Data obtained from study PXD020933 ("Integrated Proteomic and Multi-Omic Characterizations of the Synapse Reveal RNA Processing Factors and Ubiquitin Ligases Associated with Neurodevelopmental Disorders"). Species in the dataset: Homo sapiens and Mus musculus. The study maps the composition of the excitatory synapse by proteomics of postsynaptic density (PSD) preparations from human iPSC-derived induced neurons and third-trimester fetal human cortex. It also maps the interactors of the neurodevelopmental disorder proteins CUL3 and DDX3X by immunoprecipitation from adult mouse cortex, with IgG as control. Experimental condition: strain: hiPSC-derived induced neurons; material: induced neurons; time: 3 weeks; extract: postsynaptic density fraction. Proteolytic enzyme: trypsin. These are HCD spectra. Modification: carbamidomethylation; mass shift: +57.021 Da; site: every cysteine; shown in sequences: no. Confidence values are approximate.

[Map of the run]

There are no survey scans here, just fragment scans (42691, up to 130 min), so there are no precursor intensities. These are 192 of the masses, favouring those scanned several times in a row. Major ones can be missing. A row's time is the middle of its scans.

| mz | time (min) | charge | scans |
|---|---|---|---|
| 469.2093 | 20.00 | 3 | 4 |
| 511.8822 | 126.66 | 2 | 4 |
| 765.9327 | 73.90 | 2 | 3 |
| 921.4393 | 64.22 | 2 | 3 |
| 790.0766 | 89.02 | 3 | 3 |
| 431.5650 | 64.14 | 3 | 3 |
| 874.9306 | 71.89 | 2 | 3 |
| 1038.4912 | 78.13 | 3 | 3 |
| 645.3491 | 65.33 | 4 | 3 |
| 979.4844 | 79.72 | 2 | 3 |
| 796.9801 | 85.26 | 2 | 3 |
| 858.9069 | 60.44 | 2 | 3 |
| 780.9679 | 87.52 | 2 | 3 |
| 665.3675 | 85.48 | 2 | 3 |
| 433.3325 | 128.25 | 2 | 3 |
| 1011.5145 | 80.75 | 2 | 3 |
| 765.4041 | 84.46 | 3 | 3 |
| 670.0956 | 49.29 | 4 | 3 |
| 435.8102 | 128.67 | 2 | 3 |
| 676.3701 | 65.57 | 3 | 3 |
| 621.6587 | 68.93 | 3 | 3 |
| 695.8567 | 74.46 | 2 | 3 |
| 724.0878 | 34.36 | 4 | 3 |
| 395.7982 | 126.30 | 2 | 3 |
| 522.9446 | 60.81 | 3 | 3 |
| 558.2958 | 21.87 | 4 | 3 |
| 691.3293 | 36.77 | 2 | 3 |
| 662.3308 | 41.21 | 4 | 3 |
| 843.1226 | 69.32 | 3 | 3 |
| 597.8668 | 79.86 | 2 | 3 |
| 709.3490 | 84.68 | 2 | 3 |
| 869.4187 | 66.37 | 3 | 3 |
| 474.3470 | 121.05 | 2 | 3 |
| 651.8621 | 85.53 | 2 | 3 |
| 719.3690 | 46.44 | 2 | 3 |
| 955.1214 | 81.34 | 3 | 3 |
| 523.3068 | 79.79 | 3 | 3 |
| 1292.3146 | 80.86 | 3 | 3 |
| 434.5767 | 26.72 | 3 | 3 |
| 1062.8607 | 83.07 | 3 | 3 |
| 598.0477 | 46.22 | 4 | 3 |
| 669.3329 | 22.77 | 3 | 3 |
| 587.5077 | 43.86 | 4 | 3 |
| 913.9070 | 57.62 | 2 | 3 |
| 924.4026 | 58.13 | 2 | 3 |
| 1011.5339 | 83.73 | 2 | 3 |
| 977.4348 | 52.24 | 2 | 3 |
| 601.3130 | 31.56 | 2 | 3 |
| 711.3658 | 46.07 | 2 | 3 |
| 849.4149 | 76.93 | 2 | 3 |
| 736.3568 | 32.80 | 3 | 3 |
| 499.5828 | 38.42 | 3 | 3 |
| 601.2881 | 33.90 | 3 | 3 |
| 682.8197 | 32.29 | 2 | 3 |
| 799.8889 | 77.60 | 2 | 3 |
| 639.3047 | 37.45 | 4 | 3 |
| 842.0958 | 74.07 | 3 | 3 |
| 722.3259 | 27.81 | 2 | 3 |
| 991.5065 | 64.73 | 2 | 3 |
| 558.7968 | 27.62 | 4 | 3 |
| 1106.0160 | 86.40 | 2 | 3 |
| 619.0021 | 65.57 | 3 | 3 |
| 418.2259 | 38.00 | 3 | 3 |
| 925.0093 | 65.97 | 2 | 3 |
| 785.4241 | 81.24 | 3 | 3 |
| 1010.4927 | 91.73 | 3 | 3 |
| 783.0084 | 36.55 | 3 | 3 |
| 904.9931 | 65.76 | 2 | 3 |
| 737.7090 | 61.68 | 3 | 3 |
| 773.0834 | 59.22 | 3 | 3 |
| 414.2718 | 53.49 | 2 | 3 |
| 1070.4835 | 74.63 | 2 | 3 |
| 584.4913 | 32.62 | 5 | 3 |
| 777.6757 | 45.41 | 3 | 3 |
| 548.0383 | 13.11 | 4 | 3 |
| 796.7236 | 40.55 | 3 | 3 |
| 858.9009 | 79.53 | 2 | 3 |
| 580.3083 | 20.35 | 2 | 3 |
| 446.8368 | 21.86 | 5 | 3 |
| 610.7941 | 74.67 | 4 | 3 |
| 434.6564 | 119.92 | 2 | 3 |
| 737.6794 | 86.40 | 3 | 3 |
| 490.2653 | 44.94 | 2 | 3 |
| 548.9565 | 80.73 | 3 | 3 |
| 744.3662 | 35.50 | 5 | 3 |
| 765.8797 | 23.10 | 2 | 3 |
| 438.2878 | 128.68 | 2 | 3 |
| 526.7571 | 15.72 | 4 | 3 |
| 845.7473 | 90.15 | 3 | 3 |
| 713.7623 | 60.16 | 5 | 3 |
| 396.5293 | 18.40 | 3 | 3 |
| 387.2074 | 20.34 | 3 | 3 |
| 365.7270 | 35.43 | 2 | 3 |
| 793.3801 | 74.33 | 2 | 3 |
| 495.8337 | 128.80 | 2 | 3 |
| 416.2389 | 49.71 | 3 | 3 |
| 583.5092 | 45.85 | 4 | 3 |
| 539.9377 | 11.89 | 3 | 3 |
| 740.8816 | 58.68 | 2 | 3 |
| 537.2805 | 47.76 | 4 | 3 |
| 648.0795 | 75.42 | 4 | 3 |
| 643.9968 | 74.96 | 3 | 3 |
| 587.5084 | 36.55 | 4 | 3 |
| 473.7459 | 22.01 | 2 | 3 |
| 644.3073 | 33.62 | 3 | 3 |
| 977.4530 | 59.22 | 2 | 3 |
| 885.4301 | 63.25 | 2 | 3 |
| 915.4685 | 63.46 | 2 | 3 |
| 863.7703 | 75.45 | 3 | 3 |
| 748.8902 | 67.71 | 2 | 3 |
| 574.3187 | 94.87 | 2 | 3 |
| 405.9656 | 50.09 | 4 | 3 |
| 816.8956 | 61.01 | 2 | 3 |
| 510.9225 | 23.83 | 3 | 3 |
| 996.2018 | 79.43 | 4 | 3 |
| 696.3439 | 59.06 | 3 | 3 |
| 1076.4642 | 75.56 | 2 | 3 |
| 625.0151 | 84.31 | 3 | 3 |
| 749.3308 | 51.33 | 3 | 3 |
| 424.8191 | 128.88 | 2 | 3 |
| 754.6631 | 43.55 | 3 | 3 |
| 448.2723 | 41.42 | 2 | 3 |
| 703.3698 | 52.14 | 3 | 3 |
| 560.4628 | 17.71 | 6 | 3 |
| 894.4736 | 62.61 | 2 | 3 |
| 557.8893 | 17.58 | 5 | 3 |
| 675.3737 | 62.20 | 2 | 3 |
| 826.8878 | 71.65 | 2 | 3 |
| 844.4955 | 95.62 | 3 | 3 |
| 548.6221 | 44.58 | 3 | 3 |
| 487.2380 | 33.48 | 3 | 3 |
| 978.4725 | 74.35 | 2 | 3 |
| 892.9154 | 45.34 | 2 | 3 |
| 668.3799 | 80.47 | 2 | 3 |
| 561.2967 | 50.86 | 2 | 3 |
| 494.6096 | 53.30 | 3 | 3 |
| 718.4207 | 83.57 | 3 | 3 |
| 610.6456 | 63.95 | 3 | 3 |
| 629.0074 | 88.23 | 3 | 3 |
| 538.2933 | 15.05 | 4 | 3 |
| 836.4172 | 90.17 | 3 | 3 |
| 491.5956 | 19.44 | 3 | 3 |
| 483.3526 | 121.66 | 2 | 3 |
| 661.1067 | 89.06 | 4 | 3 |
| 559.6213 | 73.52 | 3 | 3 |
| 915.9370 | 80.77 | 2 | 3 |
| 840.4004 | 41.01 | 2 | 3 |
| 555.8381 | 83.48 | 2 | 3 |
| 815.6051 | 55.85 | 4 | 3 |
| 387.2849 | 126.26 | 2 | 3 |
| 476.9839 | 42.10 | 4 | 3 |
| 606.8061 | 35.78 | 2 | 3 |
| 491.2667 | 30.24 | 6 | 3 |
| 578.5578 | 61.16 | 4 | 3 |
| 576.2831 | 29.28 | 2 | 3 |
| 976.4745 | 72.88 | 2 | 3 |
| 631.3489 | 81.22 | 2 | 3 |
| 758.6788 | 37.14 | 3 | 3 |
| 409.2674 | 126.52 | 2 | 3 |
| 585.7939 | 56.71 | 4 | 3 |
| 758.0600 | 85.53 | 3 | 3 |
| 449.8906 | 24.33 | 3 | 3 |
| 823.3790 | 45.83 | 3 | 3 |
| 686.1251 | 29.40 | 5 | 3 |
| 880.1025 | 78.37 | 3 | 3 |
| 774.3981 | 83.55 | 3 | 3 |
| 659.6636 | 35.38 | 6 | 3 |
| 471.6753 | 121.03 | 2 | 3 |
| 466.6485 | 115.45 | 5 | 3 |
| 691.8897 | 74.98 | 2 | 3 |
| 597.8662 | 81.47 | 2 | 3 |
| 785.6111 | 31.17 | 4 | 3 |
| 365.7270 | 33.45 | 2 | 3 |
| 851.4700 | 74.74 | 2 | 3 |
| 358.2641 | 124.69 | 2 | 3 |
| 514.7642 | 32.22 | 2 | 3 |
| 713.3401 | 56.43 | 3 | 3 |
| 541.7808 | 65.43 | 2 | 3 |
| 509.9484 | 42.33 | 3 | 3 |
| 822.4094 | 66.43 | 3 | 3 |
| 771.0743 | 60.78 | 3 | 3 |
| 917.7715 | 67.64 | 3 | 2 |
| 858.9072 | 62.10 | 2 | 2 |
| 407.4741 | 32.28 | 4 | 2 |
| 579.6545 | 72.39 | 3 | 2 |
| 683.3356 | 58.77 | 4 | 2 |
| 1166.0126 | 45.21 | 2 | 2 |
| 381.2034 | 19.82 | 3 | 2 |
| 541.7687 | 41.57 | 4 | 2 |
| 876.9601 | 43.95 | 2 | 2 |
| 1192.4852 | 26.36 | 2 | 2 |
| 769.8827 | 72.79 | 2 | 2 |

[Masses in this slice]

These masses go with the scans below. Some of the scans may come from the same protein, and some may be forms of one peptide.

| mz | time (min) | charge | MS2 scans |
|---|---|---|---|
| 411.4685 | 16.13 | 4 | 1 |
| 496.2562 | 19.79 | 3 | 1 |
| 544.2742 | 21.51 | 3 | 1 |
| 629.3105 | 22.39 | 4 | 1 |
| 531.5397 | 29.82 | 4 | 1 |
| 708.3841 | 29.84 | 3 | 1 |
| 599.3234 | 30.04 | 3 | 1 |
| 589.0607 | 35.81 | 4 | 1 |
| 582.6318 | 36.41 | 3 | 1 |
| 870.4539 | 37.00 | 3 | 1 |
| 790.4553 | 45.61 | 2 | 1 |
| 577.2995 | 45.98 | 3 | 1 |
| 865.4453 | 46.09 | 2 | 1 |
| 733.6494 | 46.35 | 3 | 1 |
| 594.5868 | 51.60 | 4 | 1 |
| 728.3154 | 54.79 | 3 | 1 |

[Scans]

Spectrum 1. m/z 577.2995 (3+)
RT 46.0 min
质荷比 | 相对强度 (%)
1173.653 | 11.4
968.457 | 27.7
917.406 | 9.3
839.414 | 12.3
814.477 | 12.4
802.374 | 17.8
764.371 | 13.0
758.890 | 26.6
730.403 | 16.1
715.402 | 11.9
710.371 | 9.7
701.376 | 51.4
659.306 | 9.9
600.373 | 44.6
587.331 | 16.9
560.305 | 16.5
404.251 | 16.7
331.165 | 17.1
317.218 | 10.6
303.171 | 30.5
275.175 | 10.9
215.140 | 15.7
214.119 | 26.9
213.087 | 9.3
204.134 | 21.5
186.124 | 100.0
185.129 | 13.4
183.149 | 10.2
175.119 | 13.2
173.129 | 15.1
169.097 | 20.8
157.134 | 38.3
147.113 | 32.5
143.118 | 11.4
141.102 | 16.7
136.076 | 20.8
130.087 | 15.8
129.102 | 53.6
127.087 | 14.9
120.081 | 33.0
Best hit: NVDPMSSGKVDPVSLGK
How sure: 0.99
Could also be: none
Fragment ions: 129.102 (y1-18), 130.087 (y1-17), 147.113 (y1), 186.124 (a2), 204.134 (y2), 213.087 (int(DP)), 214.119 (b2), 317.218 (y3), 404.251 (y4), 587.331 (y12^2+), 600.373 (y6), 701.376 (y14^2+), 715.402 (y7), 758.890 (y15^2+), 814.477 (y8), 1173.653 (y12)

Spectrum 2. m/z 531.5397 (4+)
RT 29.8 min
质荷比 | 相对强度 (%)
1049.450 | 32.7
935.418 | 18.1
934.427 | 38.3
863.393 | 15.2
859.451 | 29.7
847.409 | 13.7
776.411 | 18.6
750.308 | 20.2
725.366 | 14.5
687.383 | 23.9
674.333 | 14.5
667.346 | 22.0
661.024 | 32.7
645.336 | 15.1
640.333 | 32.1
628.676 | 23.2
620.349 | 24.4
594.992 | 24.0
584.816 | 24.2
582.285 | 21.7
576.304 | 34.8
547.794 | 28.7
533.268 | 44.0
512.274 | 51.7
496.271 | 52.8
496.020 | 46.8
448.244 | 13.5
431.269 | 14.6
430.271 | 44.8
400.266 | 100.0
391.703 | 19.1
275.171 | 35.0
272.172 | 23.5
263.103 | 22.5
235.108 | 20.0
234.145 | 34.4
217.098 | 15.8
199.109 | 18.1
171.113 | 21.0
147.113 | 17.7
Best hit: AAPTASGKAEPLAVGKEDPVSK
How sure: 0.90
Could also be: none
Fragment ions: 147.113 (y1), 234.145 (y2), 430.271 (y4), 496.020 (y20^4+), 496.271 (y20^4+ isotope), 547.794 (b12^2+), 594.992 (y18^3+), 620.349 (y12^2+), 628.676 (y19^3+), 661.024 (y20^3+), 667.346 (b8-17), 674.333 (y6), 859.451 (y8)

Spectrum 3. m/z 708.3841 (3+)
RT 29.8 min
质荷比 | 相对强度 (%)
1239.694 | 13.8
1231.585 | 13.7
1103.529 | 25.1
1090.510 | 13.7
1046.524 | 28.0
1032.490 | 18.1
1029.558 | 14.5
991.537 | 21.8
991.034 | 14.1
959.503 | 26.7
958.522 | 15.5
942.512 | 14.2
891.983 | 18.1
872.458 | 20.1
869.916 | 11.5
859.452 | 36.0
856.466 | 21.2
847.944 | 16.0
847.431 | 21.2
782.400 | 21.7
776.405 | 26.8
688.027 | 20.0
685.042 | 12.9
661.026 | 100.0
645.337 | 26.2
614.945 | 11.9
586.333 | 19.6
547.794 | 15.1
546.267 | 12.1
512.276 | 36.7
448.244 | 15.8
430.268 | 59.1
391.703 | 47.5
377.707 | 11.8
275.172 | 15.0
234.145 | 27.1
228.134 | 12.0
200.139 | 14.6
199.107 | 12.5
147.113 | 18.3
The same neutral mass as scan 2, in a different charge state and at about the same time. The peaks in common include that scan's b12^2+, y1, y2, y4, y8 and y20^3+.
Best hit: AAPTASGKAEPLAVGKEDPVSK
How sure: 0.99
Could also be: none
Fragment ions: 147.113 (y1), 228.134 (int(AVG)), 234.145 (y2), 430.268 (y4), 547.794 (b12^2+), 661.026 (y20^3+), 847.944 (y17-17^2+), 856.466 (y17^2+), 859.452 (y8), 891.983 (y18^2+), 942.512 (y19^2+), 958.522 (y9), 991.034 (y20^2+), 991.537 (y20^2+ isotope), 1029.558 (y10), 1239.694 (y12)

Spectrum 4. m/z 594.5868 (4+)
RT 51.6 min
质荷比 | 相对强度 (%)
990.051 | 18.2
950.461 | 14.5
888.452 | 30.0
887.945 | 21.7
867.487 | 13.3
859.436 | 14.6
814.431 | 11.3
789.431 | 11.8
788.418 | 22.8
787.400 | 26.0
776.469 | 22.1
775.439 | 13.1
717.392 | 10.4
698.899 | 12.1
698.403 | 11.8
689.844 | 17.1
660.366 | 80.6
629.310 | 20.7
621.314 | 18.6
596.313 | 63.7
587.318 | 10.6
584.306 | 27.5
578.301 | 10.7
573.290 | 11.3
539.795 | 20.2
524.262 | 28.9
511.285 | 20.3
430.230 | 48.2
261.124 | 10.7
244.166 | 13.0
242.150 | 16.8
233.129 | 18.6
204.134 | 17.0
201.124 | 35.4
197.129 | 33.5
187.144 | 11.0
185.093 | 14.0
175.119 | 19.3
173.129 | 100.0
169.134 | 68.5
Best hit: TVPVPSGKVDPVSLGKAEAIPEGK
How sure: 0.90
Could also be: none
Fragment ions: 173.129 (a2), 201.124 (b2), 204.134 (y2), 430.230 (y4), 584.306 (int(PSGKVD)), 660.366 (y20^3+), 698.403 (y14^2+), 698.899 (y14^2+ isotope), 814.431 (y8), 990.051 (y20^2+)

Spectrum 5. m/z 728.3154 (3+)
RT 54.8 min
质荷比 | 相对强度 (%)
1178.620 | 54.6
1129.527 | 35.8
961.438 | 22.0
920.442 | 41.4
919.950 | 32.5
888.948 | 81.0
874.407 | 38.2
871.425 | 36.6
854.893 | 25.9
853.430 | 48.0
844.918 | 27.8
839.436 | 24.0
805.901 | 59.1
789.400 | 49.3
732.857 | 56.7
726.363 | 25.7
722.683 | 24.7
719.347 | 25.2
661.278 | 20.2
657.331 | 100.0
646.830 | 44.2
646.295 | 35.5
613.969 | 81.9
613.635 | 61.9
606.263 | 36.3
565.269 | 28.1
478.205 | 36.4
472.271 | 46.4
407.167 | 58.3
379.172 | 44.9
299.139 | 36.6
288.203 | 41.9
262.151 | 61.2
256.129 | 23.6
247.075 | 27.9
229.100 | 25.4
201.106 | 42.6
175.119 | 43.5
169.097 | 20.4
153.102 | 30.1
Best hit: MDPMCSGKPELLS(+79.97)PGQAER
How sure: 0.90
Could also be: none
Fragment ions: 175.119 (y1), 247.075 (b2), 646.295 (y17^3+), 657.331 (y6), 661.278 (int(PMCSGK)), 726.363 (y7-98), 805.901 (y15-98^2+), 839.436 (y8-98), 854.893 (y15^2+), 871.425 (y16-98^2+), 919.950 (y17-98^2+), 1178.620 (y11-98)

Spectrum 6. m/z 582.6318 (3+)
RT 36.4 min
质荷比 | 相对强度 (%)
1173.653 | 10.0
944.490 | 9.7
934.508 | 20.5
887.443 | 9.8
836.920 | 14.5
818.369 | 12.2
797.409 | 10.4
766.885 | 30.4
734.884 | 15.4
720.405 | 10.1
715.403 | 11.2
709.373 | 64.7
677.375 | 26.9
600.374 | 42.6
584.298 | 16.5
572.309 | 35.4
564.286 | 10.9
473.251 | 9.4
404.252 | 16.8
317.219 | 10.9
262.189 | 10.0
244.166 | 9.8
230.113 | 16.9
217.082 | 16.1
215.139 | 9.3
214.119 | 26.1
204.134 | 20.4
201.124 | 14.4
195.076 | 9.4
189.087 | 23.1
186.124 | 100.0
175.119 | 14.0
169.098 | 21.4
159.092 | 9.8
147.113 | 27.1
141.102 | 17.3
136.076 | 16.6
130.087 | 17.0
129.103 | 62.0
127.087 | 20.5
Compared with scan 1, the neutral mass is about 16.00 Da heavier. Shared peaks include scan 1's b2, y1, y2, y3, y4, y6, y7 and y12. Shifted by that mass, divided by the ion's charge: scan 1's y14^2+ to 709.373, y15^2+ to 766.885.
Best hit: NVDPM(+15.99)SSGKVDPVSLGK
How sure: 0.99
Could also be: none
Fragment ions: 129.103 (y1-18), 130.087 (y1-17), 147.113 (y1), 186.124 (a2), 201.124 (int(SL)), 204.134 (y2), 214.119 (b2), 317.219 (y3), 404.252 (y4), 473.251 (y14^3+), 600.374 (y6), 677.375 (y14-64^2+), 709.373 (y14^2+), 715.403 (y7), 734.884 (y15-64^2+), 766.885 (y15^2+), 1173.653 (y12)

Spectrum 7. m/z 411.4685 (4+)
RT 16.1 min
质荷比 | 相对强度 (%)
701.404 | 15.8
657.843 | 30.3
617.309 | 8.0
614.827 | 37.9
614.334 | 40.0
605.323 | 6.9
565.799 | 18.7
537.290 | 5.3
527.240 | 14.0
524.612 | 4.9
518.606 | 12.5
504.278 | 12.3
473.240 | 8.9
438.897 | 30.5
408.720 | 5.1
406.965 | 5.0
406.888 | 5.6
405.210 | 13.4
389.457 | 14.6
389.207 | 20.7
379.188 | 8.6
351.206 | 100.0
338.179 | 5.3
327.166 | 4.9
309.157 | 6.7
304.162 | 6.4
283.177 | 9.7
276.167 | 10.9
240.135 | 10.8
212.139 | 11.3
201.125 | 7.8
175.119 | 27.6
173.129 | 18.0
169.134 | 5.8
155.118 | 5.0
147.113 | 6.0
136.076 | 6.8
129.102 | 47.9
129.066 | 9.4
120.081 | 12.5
Best hit: AGTVSPGKEDPVSSRR
How sure: 0.99
Could also be: none
Fragment ions: 129.066 (b2), 173.129 (int(TV-28)), 175.119 (y1), 201.125 (int(TV)), 283.177 (int(PGK)), 351.206 (y6^2+), 405.210 (b9-18^2+), 406.965 (prec-18^4+), 408.720 (y7^2+), 438.897 (y12^3+), 473.240 (y8^2+), 524.612 (y15^3+), 537.290 (y9^2+), 565.799 (y10^2+), 605.323 (y11-18^2+), 657.843 (y12^2+), 701.404 (y6)

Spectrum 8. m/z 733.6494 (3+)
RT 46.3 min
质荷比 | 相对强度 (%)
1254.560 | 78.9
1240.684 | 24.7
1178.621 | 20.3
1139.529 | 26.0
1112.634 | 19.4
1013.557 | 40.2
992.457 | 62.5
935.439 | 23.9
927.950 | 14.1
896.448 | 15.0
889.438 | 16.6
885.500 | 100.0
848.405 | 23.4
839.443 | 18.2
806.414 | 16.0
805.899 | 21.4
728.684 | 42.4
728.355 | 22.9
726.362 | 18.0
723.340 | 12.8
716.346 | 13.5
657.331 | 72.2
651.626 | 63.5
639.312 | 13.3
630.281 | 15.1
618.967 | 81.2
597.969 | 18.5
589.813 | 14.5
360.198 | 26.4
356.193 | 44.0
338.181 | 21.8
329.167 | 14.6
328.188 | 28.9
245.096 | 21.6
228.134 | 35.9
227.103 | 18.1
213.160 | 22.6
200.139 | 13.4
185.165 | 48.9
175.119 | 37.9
Against scan 5, the neutral mass is about 16.00 Da heavier. Shared peaks include that scan's y1 and y6. Shifted by that mass, divided by the ion's charge: scan 5's y17^3+ to 651.626.
Best hit: MDPM(+15.99)CSGKPELLS(+79.97)PGQAER
How sure: 0.85
Could also be: M(+15.99)DPMCSGKPELLS(+79.97)PGQAER [0.05]
Fragment ions for the first candidate: 175.119 (y1), 329.167 (y6^2+), 589.813 (y11-98^2+), 630.281 (y11-17^2+), 639.312 (y6-18), 651.626 (y17^3+), 657.331 (y6), 726.362 (y7-98), 805.899 (y15-98^2+), 839.443 (y8-98), 927.950 (y17-98^2+), 1178.621 (y11-98)

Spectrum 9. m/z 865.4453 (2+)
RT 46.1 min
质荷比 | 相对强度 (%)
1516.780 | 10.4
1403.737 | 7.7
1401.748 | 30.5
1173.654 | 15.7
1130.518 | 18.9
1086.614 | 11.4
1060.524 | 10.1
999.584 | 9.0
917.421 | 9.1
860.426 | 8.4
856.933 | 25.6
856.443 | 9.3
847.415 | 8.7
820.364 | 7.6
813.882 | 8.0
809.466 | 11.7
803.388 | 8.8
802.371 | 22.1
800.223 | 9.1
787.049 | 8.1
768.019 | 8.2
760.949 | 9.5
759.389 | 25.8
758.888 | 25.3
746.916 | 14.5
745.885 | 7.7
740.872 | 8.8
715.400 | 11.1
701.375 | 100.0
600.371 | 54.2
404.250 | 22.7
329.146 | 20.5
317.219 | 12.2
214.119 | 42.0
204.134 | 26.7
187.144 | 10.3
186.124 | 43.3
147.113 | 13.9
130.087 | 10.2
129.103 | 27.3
The same neutral mass as scan 1, at another charge and at about the same time. Shared peaks include scan 1's y2, y3, y4, y6, y7, y12, y14^2+ and y15^2+.
Best hit: NVDPMSSGKVDPVSLGK
How sure: 0.99
Could also be: none
Fragment ions: 129.103 (y1-18), 130.087 (y1-17), 147.113 (y1), 186.124 (a2), 204.134 (y2), 214.119 (b2), 317.219 (y3), 329.146 (b3), 404.250 (y4), 600.371 (y6), 701.375 (y14^2+), 715.400 (y7), 758.888 (y15^2+), 759.389 (y15^2+ isotope), 856.443 (prec-18^2+), 856.933 (prec-17^2+), 999.584 (y10), 1086.614 (y11), 1130.518 (b11), 1173.654 (y12), 1401.748 (y14), 1516.780 (y15)

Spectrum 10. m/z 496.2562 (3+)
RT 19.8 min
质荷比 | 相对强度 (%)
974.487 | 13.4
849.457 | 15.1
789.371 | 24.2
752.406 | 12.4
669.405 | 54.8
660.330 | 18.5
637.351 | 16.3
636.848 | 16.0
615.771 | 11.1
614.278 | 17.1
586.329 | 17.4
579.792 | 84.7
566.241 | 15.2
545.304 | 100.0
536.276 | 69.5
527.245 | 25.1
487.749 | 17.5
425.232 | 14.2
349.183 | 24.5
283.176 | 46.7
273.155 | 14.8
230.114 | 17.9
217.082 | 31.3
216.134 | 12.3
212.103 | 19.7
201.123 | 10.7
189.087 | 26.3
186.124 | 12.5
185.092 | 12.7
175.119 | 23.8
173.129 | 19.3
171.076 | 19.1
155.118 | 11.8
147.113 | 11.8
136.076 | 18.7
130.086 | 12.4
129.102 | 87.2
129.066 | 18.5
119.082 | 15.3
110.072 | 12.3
Relative to scan 7, the neutral mass is about 156.10 Da lighter. Recurring here: scan 7's b2 and y1. Shifted by that mass, divided by the ion's charge: that scan's y6 to 545.304 (y5 here), y6^2+ to 273.155 (y5^2+ here), y10^2+ to 487.749 (y9^2+ here), y12^2+ to 579.792 (y11^2+ here).
Best hit: AGTVSPGKEDPVSSR
How sure: 0.99
Could also be: none
Fragment ions: 129.066 (b2), 173.129 (int(TV-28)), 175.119 (y1), 185.092 (int(SP)), 186.124 (int(GK)), 201.123 (int(TV)), 212.103 (b3-18), 230.114 (b3), 273.155 (y5^2+), 283.176 (int(PGK)), 349.183 (y3), 487.749 (y9^2+), 527.245 (int(PGKED)), 536.276 (y10^2+), 545.304 (y5), 579.792 (y11^2+), 660.330 (y6), 789.371 (y7), 974.487 (y9)

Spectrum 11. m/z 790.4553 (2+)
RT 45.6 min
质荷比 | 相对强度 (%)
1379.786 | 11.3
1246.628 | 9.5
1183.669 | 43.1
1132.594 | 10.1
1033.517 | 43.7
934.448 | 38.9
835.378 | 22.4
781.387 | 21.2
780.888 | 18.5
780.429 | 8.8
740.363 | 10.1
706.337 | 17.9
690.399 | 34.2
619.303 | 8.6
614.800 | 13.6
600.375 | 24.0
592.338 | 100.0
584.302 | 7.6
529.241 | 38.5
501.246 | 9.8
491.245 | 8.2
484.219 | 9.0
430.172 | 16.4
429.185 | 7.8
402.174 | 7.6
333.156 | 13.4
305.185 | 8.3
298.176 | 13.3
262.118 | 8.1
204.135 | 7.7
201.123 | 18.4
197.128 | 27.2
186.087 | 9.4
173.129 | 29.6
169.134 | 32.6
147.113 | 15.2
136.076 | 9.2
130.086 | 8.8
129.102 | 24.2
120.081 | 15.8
Compared with scan 4, the neutral mass is about 795.42 Da lighter. Shared peaks include scan 4's b2 and y2. Moved by the same mass, divided by the ion's charge: that scan's y20^2+ to 592.338 (y12^2+ here).
Best hit: TVPVPSGKVDPVSLGK
How sure: 0.90
Could also be: none
Fragment ions: 129.102 (y1-18), 130.086 (y1-17), 147.113 (y1), 173.129 (a2), 201.123 (b2), 204.135 (y2), 298.176 (b3), 584.302 (int(PSGKVD)), 592.338 (y12^2+), 600.375 (y6), 690.399 (y14^2+), 1183.669 (y12), 1379.786 (y14)

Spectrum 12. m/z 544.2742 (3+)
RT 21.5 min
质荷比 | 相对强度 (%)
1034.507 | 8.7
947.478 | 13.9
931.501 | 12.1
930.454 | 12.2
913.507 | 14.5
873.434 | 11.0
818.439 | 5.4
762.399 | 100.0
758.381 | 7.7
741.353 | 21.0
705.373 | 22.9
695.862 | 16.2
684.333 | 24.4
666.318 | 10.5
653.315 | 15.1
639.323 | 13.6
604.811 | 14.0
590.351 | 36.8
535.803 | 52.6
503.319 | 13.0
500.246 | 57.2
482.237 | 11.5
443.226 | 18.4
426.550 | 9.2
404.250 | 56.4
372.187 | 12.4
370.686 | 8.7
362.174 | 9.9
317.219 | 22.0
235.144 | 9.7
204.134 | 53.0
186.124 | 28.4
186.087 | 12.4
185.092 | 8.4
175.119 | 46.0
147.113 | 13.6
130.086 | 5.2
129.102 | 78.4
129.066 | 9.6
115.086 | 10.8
Best hit: GKADAGPSGQGDSVSIGK
How sure: 0.99
Could also be: none
Fragment ions: 129.066 (int(AG)), 129.102 (y1-18), 130.086 (y1-17), 147.113 (y1), 185.092 (int(PS)), 186.087 (int(GQ)), 186.124 (b2), 204.134 (y2), 317.219 (y3), 362.174 (b9-18^2+), 372.187 (b4), 404.250 (y4), 443.226 (b5), 482.237 (b6-18), 500.246 (b6), 503.319 (y5), 590.351 (y6), 666.318 (b8-18), 684.333 (b8), 705.373 (y7), 741.353 (b9), 762.399 (y8), 873.434 (y9-17), 930.454 (y10-17), 947.478 (y10), 1034.507 (y11)

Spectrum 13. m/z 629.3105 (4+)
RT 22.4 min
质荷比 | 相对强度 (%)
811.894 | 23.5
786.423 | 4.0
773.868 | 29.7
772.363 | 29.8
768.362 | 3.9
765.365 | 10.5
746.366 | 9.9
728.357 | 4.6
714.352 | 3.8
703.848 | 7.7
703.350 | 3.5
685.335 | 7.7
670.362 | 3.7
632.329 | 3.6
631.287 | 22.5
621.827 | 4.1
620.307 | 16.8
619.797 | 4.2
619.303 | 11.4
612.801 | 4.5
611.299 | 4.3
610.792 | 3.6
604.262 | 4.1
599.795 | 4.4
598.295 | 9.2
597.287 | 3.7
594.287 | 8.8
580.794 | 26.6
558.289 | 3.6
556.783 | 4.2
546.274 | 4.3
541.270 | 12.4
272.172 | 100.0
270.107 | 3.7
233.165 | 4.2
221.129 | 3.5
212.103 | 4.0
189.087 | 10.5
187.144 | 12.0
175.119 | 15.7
Best hit: TSSEKVNPESSGKTNPVSSGPGDPR
How sure: 0.90
Could also be: none
Fragment ions: 175.119 (y1), 189.087 (b2), 212.103 (int(NP)), 270.107 (int(PGD)), 272.172 (y2), 541.270 (y5), 598.295 (y6), 632.329 (b6), 685.335 (y7), 728.357 (y15^2+), 746.366 (b7), 765.365 (b15-17^2+), 772.363 (y8), 773.868 (b15^2+)

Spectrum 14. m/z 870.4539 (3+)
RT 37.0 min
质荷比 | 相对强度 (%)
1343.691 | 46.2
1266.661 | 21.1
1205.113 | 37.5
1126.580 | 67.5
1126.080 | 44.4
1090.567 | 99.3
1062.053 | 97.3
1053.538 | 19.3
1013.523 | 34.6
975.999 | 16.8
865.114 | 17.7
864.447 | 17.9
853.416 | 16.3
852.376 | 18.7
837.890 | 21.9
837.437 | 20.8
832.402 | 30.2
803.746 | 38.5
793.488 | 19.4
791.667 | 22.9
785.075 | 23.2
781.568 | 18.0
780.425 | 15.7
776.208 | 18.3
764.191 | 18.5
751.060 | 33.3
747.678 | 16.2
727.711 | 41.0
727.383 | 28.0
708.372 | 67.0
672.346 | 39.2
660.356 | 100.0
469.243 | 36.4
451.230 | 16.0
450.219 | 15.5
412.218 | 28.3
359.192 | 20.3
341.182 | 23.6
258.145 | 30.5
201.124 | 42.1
Best hit: SLGTAGPPSAVKAEPATGGKGDPLSSEK
How sure: 0.90
Could also be: none
Fragment ions: 201.124 (b2), 258.145 (b3), 341.182 (b4-18), 359.192 (b4), 412.218 (b5-18), 450.219 (y4), 469.243 (b6-18), 660.356 (y6), 672.346 (y14^2+), 803.746 (y26^3+), 832.402 (y8), 864.447 (prec-18^3+), 1013.523 (y21^2+), 1053.538 (y22-17^2+), 1062.053 (y22^2+), 1090.567 (y23^2+), 1126.080 (y24^2+), 1126.580 (y24^2+ isotope), 1205.113 (y26^2+), 1266.661 (b14), 1343.691 (y14)

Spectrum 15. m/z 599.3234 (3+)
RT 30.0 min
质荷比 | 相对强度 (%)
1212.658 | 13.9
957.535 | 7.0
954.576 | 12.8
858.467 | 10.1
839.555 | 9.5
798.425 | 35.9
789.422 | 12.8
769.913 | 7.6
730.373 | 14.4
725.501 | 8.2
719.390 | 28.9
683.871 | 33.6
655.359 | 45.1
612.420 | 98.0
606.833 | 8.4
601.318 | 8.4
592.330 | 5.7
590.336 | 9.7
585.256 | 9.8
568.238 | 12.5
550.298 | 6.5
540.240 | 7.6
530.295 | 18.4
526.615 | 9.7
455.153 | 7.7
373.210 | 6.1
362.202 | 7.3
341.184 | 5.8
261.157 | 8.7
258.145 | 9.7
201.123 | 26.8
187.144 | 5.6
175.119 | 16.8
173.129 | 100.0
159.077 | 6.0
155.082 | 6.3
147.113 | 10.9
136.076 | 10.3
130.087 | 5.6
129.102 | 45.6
Compared with scan 14, the neutral mass is about 813.39 Da lighter. Recurring here: that scan's b2 and b3. Shifted by that mass, divided by the ion's charge: scan 14's y14 to 530.295 (y6 here), y21^2+ to 606.833 (y13^2+ here), y22^2+ to 655.359 (y14^2+ here), y23^2+ to 683.871 (y15^2+ here), y24^2+ to 719.390 (y16^2+ here).
Best hit: SLGTAGPPSAVKAEPATGGK
How sure: 0.99
Could also be: none
Fragment ions: 129.102 (y1-18), 130.087 (y1-17), 147.113 (y1), 155.082 (int(GP)), 159.077 (int(GT)), 173.129 (a2), 201.123 (b2), 258.145 (b3), 261.157 (y3), 341.184 (b4-18), 362.202 (y4), 530.295 (y6), 606.833 (y13^2+), 655.359 (y14^2+), 683.871 (y15^2+), 719.390 (y16^2+), 730.373 (y8), 769.913 (y17^2+), 789.422 (y18-18^2+), 798.425 (y18^2+), 858.467 (y9), 957.535 (y10), 1212.658 (y13)

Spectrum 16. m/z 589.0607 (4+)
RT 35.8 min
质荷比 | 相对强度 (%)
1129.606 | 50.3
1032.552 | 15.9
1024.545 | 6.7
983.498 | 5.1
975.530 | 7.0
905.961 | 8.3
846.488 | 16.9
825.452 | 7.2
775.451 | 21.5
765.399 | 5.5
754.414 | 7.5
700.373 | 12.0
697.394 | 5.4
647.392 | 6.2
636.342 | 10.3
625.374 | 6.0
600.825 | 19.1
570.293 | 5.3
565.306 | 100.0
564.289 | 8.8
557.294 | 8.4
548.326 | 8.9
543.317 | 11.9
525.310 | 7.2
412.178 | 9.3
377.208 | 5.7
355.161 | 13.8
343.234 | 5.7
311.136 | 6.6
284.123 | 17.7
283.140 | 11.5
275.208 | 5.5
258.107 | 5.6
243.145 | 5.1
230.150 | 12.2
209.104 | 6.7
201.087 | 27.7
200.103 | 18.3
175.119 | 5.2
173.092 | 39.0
Best hit: AETKLPGQEGAAAPGEAGAVCLKK
How sure: 0.99
Could also be: none
Fragment ions: 173.092 (a2), 200.103 (int(GAA)), 201.087 (b2), 230.150 (int(TK)), 258.107 (int(QE)), 275.208 (y2), 283.140 (int(PGQ)), 284.123 (b3-18), 343.234 (int(TKL)), 355.161 (int(APGE)), 377.208 (y11^3+), 525.310 (b5-18), 543.317 (b5), 548.326 (y4), 565.306 (y11^2+), 600.825 (y12^2+), 636.342 (y13^2+), 647.392 (y5), 697.394 (b7), 700.373 (y15^2+), 775.451 (y7), 825.452 (b8), 846.488 (y8), 905.961 (y19^2+), 975.530 (y9), 1032.552 (y10), 1129.606 (y11)

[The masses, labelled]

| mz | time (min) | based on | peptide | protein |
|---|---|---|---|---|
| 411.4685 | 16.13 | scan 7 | AGTVSPGKEDPVSSRR | GPRIN1 |
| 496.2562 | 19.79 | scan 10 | AGTVSPGKEDPVSSR | GPRIN1 |
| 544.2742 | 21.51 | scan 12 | GKADAGPSGQGDSVSIGK | GPRIN1 |
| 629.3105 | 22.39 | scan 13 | TSSEKVNPESSGKTNPVSSGPGDPR | GPRIN1 |
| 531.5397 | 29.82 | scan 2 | AAPTASGKAEPLAVGKEDPVSK | GPRIN1 |
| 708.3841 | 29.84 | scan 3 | AAPTASGKAEPLAVGKEDPVSK | GPRIN1 |
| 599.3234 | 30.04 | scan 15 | SLGTAGPPSAVKAEPATGGK | GPRIN1 |
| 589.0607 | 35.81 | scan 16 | AETKLPGQEGAAAPGEAGAVCLKK | GPRIN1 |
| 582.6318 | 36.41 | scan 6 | NVDPM(+15.99)SSGKVDPVSLGK | GPRIN1 |
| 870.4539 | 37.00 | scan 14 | SLGTAGPPSAVKAEPATGGKGDPLSSEK | GPRIN1 |
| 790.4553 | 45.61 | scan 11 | TVPVPSGKVDPVSLGK | GPRIN1 |
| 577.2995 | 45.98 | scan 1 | NVDPMSSGKVDPVSLGK | GPRIN1 |
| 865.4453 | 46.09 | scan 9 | NVDPMSSGKVDPVSLGK | GPRIN1 |
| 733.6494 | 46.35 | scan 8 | MDPM(+15.99)CSGKPELLS(+79.97)PGQAER (site uncertain) | GPRIN1 |
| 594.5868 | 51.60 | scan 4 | TVPVPSGKVDPVSLGKAEAIPEGK | GPRIN1 |
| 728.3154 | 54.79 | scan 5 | MDPMCSGKPELLS(+79.97)PGQAER | GPRIN1 |

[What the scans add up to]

- Scans 1, 2, 3, 4, 5, 6, 7, 8, 9, 10, 11, 12, 13, 14, 15 and 16: 12 peptides of G protein-regulated inducer of neurite outgrowth 1 (GPRIN1, Q7Z2K8). These scans cover residues 407-442, 448-463, 474-526, 535-574, 582-605 and 638-661 of its 1008 residues.